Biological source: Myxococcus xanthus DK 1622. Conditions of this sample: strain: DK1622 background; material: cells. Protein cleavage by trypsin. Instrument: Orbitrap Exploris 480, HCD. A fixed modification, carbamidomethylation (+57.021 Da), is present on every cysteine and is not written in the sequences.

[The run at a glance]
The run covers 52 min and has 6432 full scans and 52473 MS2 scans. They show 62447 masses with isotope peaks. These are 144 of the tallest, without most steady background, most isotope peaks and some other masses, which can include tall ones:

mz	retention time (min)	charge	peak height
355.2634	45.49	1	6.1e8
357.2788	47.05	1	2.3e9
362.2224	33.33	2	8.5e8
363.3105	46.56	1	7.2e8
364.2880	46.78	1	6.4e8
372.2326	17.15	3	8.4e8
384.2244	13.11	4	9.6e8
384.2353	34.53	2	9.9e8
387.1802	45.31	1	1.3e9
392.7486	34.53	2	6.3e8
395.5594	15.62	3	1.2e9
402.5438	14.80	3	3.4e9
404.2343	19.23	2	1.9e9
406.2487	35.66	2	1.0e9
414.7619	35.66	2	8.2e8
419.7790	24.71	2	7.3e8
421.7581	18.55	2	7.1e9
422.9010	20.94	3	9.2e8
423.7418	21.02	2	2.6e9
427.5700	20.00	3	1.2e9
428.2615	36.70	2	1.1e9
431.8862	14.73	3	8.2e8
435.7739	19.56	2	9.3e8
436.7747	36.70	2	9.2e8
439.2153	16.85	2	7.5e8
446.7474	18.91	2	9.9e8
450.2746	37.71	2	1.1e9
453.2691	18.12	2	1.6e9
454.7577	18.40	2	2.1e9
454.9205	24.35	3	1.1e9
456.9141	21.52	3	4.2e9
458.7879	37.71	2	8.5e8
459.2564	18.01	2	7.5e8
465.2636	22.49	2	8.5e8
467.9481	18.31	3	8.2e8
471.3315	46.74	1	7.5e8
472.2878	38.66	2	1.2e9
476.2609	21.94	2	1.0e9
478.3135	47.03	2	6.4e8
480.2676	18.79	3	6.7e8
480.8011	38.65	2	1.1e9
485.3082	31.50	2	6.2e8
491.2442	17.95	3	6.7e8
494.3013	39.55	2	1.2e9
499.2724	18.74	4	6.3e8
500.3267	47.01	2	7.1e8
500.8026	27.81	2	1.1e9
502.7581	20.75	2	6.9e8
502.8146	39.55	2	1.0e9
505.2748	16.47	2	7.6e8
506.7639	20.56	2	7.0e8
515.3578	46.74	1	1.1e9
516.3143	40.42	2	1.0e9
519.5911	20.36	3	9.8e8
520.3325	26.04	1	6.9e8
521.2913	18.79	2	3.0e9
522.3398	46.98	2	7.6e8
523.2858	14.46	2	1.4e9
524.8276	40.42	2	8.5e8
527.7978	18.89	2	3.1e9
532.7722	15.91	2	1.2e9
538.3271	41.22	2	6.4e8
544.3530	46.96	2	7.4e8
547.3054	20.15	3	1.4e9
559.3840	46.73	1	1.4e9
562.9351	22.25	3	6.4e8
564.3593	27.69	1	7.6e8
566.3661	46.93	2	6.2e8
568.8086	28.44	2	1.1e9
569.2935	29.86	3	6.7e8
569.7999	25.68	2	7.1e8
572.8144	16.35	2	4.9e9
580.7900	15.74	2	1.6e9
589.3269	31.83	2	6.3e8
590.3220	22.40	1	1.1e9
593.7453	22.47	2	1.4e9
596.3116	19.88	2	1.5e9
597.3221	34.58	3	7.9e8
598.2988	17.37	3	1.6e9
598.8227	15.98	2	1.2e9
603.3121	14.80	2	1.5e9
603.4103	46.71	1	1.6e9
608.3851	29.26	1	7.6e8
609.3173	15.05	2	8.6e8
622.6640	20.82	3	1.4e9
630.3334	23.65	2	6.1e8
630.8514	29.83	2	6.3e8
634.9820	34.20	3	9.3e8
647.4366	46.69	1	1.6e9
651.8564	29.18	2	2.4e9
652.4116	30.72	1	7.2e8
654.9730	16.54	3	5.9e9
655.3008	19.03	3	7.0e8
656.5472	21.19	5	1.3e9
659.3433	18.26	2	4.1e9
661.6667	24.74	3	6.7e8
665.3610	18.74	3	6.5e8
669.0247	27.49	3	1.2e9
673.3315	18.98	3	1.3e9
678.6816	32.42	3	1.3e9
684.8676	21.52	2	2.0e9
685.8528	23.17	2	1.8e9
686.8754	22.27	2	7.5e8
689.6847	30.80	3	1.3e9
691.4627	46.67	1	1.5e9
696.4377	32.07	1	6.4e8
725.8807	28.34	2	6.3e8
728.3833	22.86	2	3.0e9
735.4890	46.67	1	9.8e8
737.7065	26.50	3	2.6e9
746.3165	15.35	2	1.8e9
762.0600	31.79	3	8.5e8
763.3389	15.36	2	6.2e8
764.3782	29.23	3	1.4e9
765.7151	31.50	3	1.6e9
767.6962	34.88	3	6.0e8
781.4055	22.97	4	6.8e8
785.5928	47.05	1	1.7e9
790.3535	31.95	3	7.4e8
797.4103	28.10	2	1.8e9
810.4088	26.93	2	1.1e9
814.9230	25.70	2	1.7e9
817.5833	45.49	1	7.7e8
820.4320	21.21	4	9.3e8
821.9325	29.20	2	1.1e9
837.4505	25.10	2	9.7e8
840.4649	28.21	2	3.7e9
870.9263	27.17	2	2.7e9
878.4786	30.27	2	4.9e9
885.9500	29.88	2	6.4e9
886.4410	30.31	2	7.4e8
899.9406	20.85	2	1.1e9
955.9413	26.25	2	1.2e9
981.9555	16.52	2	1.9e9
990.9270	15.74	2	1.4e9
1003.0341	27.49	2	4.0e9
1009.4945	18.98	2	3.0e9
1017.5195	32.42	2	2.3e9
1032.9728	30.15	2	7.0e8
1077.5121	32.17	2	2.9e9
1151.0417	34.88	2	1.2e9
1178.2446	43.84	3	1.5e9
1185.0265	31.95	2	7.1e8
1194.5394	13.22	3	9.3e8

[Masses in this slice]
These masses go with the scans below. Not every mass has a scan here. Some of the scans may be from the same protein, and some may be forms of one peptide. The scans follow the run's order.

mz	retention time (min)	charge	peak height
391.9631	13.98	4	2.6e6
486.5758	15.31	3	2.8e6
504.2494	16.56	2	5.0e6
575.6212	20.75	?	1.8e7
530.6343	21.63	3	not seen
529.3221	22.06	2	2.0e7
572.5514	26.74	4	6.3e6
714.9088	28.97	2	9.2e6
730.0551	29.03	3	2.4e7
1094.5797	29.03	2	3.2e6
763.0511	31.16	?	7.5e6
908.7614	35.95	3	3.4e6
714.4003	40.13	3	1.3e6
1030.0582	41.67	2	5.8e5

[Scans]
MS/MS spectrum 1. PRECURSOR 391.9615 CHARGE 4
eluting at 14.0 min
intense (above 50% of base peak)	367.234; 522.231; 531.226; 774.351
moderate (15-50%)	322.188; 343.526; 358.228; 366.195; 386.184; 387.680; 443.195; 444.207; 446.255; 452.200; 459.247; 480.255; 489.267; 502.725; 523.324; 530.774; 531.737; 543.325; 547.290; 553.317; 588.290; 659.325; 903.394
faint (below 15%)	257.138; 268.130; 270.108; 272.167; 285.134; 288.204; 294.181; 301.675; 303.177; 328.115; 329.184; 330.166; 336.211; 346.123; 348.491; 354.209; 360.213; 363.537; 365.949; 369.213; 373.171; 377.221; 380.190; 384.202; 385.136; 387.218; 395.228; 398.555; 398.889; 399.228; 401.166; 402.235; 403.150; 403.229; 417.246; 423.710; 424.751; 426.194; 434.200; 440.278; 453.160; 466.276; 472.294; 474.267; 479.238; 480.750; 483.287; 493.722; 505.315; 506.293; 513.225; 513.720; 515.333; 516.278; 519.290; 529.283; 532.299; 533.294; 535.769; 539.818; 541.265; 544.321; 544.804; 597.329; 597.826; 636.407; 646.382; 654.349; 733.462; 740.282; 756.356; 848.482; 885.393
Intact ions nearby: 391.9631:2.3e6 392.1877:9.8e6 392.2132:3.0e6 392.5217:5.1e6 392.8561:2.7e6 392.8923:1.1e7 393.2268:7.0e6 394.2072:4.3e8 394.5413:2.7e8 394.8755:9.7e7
Fragment assignments: none made
Best candidate: unknown
Several fragments fit a peptide of similar m/z: AKEDPLKTFK (3+, m/z 392.89): 294.181 [y2], 329.184 [b3], 395.228 [y3], 444.207 [b4], 523.324 [y4], 541.265 [b5], 636.407 [y5], 654.349 [b6], 733.462 [y6], 848.482 [y7]

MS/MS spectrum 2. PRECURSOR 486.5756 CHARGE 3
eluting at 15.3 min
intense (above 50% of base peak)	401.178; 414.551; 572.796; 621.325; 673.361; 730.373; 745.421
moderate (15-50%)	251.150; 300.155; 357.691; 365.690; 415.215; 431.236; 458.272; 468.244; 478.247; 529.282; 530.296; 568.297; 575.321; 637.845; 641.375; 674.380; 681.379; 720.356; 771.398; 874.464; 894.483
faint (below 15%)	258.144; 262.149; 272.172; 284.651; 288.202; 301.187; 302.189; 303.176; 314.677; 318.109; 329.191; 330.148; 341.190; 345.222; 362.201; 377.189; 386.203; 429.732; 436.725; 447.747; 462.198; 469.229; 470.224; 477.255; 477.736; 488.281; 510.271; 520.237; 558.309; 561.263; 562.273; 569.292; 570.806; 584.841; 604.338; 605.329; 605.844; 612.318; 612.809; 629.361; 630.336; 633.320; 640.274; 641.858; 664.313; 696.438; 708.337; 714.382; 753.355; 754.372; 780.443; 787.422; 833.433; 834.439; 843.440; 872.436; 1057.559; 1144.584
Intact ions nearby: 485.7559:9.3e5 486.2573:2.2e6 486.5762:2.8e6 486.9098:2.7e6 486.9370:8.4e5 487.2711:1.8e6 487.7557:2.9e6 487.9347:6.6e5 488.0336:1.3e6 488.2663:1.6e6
Fragment assignments: 284.651 [y4 2+], 303.176 [y2], 341.190 [y5 2+], 414.551 [y10 3+], 431.236 [y3], 447.747 [y7 2+], 462.198 [PSYN internal], 529.282 [y8 2+], 561.263 [PSYNV internal], 568.297 [y4], 572.796 [y9 2+], 612.318 [y10-H2O 2+], 612.809 [y10-NH3 2+], 621.325 [y10 2+], 681.379 [y5], 780.443 [y6], 894.483 [y7], 1057.559 [y8], 1144.584 [y9]
Best candidate: TDPSYNVLHQQR 99%

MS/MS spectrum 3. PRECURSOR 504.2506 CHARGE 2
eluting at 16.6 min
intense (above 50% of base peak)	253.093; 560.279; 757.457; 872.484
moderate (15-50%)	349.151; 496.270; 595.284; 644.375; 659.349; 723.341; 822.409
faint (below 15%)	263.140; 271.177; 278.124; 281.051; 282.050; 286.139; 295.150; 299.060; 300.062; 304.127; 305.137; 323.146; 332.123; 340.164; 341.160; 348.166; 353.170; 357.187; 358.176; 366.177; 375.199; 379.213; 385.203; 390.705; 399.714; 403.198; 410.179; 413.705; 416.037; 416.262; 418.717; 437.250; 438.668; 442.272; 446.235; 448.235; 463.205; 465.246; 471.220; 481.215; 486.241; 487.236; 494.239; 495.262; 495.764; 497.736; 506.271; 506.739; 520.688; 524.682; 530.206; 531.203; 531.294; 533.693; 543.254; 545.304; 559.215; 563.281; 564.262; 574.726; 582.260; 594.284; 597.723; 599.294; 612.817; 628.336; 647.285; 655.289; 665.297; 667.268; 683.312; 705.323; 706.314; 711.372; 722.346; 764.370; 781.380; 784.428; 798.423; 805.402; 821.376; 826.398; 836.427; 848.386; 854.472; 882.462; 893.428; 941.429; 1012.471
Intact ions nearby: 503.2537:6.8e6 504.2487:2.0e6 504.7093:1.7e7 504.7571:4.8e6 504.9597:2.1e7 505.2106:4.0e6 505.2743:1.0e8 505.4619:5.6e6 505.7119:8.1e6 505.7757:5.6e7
Fragment assignments: none made
Best candidate: no peptide assigned

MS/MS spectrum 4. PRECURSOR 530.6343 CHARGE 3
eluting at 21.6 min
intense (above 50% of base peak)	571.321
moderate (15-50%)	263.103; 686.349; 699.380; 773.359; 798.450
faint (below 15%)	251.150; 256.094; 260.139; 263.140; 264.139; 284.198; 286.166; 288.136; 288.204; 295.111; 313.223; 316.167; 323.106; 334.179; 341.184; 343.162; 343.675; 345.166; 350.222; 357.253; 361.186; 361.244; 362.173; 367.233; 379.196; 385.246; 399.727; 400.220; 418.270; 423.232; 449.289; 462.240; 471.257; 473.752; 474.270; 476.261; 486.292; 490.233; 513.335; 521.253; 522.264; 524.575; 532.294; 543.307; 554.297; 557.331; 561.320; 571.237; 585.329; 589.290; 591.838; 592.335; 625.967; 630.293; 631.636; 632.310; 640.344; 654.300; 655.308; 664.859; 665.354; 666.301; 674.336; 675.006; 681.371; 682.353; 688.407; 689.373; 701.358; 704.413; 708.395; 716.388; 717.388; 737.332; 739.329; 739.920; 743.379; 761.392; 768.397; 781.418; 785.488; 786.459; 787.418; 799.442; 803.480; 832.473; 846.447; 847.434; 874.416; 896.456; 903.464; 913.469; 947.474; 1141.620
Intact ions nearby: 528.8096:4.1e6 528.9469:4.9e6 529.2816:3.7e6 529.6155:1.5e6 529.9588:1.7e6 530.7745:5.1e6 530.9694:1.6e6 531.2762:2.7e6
Fragment assignments: 357.253 [y3], 449.289 [b4], 486.292 [y4], 557.331 [y5], 664.859 [b13-H2O 2+], 704.413 [b7], 787.418 [y7], 803.480 [b8], 1141.620 [y11]
Best candidate: VVLHPASVTEAELPK 90%
Looks chimeric with: FDVQPLGER (2+, m/z 530.78): 263.103 [b2], 361.186 [y3], 362.173 [b3], 474.270 [y4], 490.233 [b4], 571.321 [y5], 699.380 [y6], 798.450 [y7]

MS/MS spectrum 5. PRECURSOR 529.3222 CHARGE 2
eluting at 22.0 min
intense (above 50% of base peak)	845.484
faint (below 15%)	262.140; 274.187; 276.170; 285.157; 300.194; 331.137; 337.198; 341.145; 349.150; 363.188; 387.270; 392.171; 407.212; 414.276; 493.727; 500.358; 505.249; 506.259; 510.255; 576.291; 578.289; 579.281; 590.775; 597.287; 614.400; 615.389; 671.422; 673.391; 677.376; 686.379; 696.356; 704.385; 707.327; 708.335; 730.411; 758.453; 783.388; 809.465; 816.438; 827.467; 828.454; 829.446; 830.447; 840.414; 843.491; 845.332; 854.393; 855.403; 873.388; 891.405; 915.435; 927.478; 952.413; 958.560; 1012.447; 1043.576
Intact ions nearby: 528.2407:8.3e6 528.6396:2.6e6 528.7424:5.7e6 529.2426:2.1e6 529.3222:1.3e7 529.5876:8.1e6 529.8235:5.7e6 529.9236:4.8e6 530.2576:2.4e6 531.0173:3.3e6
Fragment assignments: 274.187 [y2], 285.157 [GNL internal], 300.194 [b3], 387.270 [y3], 500.358 [y4], 614.400 [y5], 671.422 [y6], 758.453 [y7], 827.467 [y8-H2O], 828.454 [y8-NH3], 845.484 [y8], 958.560 [y9]
Best candidate: VISSGNLLVR 99%
Looks chimeric with: FKMPAGDGSVSFTDK (3+, m/z 529.59): 262.140 [y2], 276.170 [b2], 363.188 [y3], 407.212 [b3], 510.255 [y4], 597.287 [y5], 696.356 [y6], 783.388 [y7], 840.414 [y8], 891.405 [b9]

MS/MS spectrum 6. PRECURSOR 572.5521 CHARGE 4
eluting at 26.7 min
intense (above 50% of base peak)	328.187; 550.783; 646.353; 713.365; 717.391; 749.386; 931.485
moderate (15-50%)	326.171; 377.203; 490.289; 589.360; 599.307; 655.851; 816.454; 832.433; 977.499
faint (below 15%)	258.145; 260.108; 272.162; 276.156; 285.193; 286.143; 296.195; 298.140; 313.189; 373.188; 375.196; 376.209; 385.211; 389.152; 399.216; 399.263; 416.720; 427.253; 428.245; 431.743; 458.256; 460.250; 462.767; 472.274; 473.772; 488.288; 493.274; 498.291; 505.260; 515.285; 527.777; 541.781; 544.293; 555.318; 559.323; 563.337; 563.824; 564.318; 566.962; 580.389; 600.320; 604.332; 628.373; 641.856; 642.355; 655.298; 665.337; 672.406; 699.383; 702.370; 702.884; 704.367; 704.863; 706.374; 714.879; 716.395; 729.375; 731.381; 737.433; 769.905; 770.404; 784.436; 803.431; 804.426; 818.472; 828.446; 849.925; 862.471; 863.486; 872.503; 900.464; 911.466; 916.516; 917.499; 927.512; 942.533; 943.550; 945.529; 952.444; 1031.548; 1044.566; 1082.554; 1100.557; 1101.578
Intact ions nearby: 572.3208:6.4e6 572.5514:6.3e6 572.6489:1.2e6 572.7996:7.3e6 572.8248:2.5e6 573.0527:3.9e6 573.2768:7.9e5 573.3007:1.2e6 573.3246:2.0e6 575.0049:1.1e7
Fragment assignments: 258.145 [b5 2+], 260.108 [CV internal], 272.162 [b3], 276.156 [y2], 326.171 [DPI internal], 373.188 [ICV internal], 375.196 [y6 2+], 377.203 [y3], 389.152 [DIC internal], 431.743 [y7 2+], 472.274 [y4-H2O], 490.289 [y4], 493.274 [b10 2+], 515.285 [b5], 541.781 [b11-H2O 2+], 550.783 [b11 2+], 589.360 [y5], 599.307 [b12 2+], 628.373 [b6], 655.851 [b13 2+], 704.367 [b14-H2O 2+], 704.863 [b14-NH3 2+], 713.365 [b14 2+], 729.375 [y20 3+], 731.381 [y6-H2O], 749.386 [y6], 769.905 [b15 2+], 770.404 [b15 2+ isotope], 849.925 [b16 2+], 862.471 [y7], 977.499 [y8], 1082.554 [b11-H2O], 1100.557 [b11]
Best candidate: TGLKDIKGDGDPIDICVLTEK 99%

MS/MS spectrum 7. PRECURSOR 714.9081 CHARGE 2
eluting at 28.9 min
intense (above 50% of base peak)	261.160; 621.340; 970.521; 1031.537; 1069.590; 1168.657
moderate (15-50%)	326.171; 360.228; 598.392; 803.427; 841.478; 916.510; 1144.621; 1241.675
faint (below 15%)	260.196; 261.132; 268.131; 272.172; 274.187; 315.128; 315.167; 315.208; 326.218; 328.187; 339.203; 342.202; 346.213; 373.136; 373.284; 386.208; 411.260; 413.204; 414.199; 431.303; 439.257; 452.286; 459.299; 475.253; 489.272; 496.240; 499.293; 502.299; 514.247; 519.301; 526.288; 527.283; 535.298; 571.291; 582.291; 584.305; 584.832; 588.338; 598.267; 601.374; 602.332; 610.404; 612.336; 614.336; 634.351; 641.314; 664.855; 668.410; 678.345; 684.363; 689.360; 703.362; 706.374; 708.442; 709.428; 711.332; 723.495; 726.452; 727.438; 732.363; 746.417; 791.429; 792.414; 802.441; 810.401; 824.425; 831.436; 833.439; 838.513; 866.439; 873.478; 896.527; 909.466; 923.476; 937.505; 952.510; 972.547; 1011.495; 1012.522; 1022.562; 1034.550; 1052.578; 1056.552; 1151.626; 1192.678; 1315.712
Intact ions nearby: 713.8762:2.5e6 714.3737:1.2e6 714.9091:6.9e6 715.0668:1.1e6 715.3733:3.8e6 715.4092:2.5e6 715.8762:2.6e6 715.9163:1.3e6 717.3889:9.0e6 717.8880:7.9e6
Fragment assignments: 260.196 [y2], 261.160 [b2], 328.187 [VVE internal], 339.203 [PQL internal], 346.213 [FVV internal], 360.228 [b3], 373.136 [EDQ internal], 373.284 [y3], 431.303 [a4], 452.286 [PQLL internal], 459.299 [b4], 475.253 [FVVE internal], 526.288 [y9-H2O 2+], 535.298 [y9 2+], 584.832 [y10 2+], 588.338 [b5], 598.392 [y5], 703.362 [b6], 709.428 [y6-NH3], 726.452 [y6], 841.478 [y7], 952.510 [y8-H2O], 970.521 [y8], 1069.590 [y9], 1168.657 [y10]
Best candidate: IFVVEDQPQLLK 99%
Looks chimeric with: TSPLDLSDVEVVR (2+, m/z 715.38): 274.187 [y2], 502.299 [y4], 514.247 [b5], 803.427 [y7], 916.510 [y8], 1031.537 [y9], 1144.621 [y10], 1241.675 [y11]

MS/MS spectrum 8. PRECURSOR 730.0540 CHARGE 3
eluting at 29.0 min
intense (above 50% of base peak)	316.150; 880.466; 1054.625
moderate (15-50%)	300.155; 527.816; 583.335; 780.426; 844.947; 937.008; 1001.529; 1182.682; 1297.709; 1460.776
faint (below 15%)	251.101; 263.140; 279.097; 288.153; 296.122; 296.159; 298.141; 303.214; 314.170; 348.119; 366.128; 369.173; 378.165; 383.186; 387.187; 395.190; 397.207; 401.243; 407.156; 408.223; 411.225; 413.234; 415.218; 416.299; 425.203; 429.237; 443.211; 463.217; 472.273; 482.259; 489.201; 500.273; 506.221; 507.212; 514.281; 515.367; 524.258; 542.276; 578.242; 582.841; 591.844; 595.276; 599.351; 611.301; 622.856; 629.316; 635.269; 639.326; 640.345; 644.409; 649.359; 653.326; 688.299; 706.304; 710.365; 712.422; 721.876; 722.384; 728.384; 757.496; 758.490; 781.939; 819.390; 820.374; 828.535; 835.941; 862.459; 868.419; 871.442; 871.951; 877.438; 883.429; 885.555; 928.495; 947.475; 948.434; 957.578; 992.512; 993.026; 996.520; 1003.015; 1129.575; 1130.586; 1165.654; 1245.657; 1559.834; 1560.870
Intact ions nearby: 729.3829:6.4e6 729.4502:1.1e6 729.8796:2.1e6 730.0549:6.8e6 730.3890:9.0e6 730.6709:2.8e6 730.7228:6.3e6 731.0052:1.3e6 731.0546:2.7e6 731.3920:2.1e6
Fragment assignments: 251.101 [YD-CO internal], 263.140 [VY internal], 279.097 [YD internal], 288.153 [a3], 296.159 [EIA-H2O internal], 298.141 [b3-H2O], 300.155 [AEV internal], 303.214 [y2], 314.170 [EIA internal], 316.150 [b3], 378.165 [VYD internal], 401.243 [a4], 407.156 [YDQ internal], 411.225 [b4-H2O], 416.299 [y3], 429.237 [b4], 443.211 [EIAE internal], 463.217 [AEVY internal], 482.259 [b5-H2O], 500.273 [b5], 507.212 [EVYD internal], 515.367 [y4], 527.816 [y9 2+], 582.841 [y10-H2O 2+], 583.335 [y10-NH3 2+], 591.844 [y10 2+], 611.301 [b6-H2O], 629.316 [b6], 644.409 [y5], 649.359 [y11 2+], 710.365 [b7-H2O], 722.384 [y12-NH3 2+], 728.384 [b7], 757.496 [y6], 780.426 [y13 2+], 828.535 [y7], 835.941 [y14-H2O 2+], 844.947 [y14 2+], 871.951 [y15-NH3 2+], 880.466 [y15 2+], 928.495 [y16-NH3 2+], 937.008 [y16 2+], 957.578 [y8], 993.026 [y17-NH3 2+], 1001.529 [y17 2+], 1054.625 [y9], 1165.654 [y10-NH3], 1182.682 [y10], 1297.709 [y11], 1460.776 [y12], 1559.834 [y13]
Best candidate: SVEIAEVYDQPEALEVIKR 99%

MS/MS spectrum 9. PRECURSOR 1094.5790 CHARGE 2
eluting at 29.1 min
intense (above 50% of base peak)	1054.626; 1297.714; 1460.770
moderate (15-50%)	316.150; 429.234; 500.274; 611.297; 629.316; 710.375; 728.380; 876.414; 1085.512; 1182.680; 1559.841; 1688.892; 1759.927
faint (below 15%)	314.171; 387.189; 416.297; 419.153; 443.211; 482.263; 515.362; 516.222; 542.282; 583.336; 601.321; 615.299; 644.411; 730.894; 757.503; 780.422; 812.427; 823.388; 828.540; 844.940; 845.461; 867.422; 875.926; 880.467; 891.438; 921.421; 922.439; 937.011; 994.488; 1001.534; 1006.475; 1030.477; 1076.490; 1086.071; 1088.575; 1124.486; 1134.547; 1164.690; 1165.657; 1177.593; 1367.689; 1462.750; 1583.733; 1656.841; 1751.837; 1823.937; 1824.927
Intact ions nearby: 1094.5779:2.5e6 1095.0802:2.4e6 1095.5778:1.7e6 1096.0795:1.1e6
The same neutral mass as scan 8, at another charge and at about the same time. Recurring here: scan 8's y11, y12, y13, y13 2+, y14 2+, y15 2+, y16 2+ and y17 2+.
Fragment assignments: 314.171 [EIA internal], 316.150 [b3], 416.297 [y3], 429.234 [b4], 443.211 [EIAE internal], 482.263 [b5-H2O], 500.274 [b5], 515.362 [y4], 583.336 [y10-NH3 2+], 601.321 [a6], 611.297 [b6-H2O], 629.316 [b6], 644.411 [y5], 710.375 [b7-H2O], 728.380 [b7], 730.894 [y12 2+], 757.503 [y6], 780.422 [y13 2+], 828.540 [y7], 844.940 [y14 2+], 880.467 [y15 2+], 891.438 [b8], 937.011 [y16 2+], 1001.534 [y17 2+], 1006.475 [b9], 1054.626 [y9], 1086.071 [precursor-NH3 2+], 1134.547 [b10], 1164.690 [y10-H2O], 1165.657 [y10-NH3], 1182.680 [y10], 1297.714 [y11], 1460.770 [y12], 1559.841 [y13], 1688.892 [y14], 1759.927 [y15]
Best candidate: SVEIAEVYDQPEALEVIKR 99%

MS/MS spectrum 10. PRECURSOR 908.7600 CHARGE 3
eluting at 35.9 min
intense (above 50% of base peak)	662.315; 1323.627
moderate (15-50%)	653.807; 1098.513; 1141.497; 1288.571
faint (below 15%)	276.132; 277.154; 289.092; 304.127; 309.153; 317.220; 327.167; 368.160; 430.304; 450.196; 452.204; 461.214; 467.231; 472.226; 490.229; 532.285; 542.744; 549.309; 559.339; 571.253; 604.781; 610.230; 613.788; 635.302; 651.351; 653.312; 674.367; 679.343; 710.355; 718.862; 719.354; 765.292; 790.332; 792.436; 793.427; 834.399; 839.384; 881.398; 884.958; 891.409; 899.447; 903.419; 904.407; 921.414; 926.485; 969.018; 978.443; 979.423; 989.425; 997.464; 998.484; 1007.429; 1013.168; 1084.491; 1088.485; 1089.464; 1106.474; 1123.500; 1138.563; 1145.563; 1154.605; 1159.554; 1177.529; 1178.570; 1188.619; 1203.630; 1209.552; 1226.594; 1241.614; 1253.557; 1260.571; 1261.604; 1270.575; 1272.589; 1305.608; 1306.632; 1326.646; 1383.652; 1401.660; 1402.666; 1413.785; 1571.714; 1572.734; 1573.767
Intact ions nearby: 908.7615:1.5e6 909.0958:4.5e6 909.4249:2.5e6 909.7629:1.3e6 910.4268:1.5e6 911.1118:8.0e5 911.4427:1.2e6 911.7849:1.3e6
Fragment assignments: 277.154 [LY internal], 304.127 [b3-H2O], 309.153 [PQT-H2O internal], 317.220 [y3], 327.167 [PQT internal], 368.160 [YGF internal], 430.304 [y4], 450.196 [b4], 472.226 [CPTL internal], 490.229 [y8-H2O 2+], 559.339 [y5], 604.781 [y10-H2O 2+], 610.230 [b5], 613.788 [y10 2+], 653.312 [y11-H2O 2+], 653.807 [y11-NH3 2+], 662.315 [y11 2+], 674.367 [y6], 679.343 [PTLYGF internal], 710.355 [y12-NH3 2+], 718.862 [y12 2+], 765.292 [PQTYCD internal], 790.332 [b7-H2O], 834.399 [y7], 903.419 [b8-H2O], 921.414 [b8], 997.464 [y8], 1084.491 [b9], 1098.513 [y9], 1123.500 [b10-H2O], 1141.497 [b10], 1209.552 [y10-NH3], 1226.594 [y10], 1260.571 [a11], 1270.575 [b11-H2O], 1288.571 [b11], 1305.608 [y11-H2O], 1323.627 [y11], 1383.652 [b12-H2O], 1401.660 [b12], 1402.666 [b12 isotope]
Best candidate: FSSQCPTLYGFIPQTYCDELVAK 99%

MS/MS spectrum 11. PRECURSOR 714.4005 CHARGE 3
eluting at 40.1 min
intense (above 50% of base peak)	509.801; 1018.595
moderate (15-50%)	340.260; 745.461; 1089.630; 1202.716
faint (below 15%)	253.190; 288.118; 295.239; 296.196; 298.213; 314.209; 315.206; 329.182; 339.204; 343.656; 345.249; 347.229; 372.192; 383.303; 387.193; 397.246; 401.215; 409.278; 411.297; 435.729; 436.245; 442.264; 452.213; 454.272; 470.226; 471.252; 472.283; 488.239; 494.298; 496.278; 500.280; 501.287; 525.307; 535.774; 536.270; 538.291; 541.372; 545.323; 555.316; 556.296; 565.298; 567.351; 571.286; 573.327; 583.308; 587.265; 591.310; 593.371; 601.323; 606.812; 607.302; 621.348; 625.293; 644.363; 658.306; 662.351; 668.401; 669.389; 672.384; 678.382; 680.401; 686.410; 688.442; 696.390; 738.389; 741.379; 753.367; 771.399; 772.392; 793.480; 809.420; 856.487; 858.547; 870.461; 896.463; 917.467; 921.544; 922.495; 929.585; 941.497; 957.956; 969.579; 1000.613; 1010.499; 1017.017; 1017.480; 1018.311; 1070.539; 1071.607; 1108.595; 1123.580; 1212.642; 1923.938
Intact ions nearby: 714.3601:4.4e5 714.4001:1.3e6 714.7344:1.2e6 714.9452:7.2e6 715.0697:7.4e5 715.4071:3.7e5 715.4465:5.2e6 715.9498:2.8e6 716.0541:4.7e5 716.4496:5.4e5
Fragment assignments: 345.249 [y3], 496.278 [b5-H2O], 541.372 [y5], 688.442 [y6], 745.461 [y7], 858.547 [y8], 870.461 [b9], 929.585 [y9], 941.497 [b10], 1000.613 [y10], 1070.539 [b11]
Best candidate: LAVTEDAAVAEAAALGFPVVVK 90%
Looks chimeric with: LILAPQLSVFLSK (2+, m/z 714.95): 340.260 [b3], 347.229 [y3], 411.297 [b4], 494.298 [y4], 593.371 [y5], 680.401 [y6], 793.480 [y7], 921.544 [y8], 1018.595 [y9], 1089.630 [y10], 1202.716 [y11]

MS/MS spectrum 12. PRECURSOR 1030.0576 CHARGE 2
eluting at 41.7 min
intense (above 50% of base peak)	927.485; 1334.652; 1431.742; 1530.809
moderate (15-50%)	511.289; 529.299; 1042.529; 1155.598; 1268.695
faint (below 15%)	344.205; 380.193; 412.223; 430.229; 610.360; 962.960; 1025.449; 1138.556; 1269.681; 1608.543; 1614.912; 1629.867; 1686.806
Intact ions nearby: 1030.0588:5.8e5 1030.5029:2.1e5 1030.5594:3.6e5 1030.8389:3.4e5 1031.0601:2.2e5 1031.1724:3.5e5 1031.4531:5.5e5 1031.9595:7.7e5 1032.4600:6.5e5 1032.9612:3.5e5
Fragment assignments: 412.223 [b5-H2O], 430.229 [b5], 511.289 [b6-H2O], 529.299 [b6], 610.360 [b7-H2O], 927.485 [y8], 1138.556 [y10-NH3], 1155.598 [y10], 1268.695 [y11], 1431.742 [y12], 1530.809 [y13], 1629.867 [y14]
Best candidate: GTGTLVVYLLDPNIEDAIR 90%

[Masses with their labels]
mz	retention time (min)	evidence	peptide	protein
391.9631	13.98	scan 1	unassigned	-
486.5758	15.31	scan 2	TDPSYNVLHQQR	Acetyltransferase, GNAT family (Q1D3M9)
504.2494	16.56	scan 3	unassigned	-
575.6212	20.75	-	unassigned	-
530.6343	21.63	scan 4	VVLHPASVTEAELPK	Acetyltransferase, GNAT family (Q1D3M9)
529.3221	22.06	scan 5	VISSGNLLVR	ppa
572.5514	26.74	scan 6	TGLKDIKGDGDPIDICVLTEK	ppa
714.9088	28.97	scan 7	IFVVEDQPQLLK	DNA-binding response regulator, LuxR family (Q1D626)
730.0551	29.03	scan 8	SVEIAEVYDQPEALEVIKR	ppa
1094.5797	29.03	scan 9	SVEIAEVYDQPEALEVIKR	ppa
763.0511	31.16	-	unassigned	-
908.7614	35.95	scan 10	FSSQCPTLYGFIPQTYCDELVAK	ppa
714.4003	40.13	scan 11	LAVTEDAAVAEAAALGFPVVVK	Acetyltransferase, GNAT family (Q1D3M9)
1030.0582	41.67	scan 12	GTGTLVVYLLDPNIEDAIR	Type III secretion protein LcrD/AscV (Q1D9J0)

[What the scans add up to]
- Scans 2, 4 and 11: 3 peptides of Acetyltransferase, GNAT family (MXAN_4576, Q1D3M9). These scans cover residues 15-26, 535-556 and 724-738 of its 916 residues.
- Scans 5, 6, 8, 9 and 10: 4 peptides of inorganic diphosphatase (ppa, Q1D0V7). These scans cover residues 58-80, 86-116 and 179-197 of its 245 residues.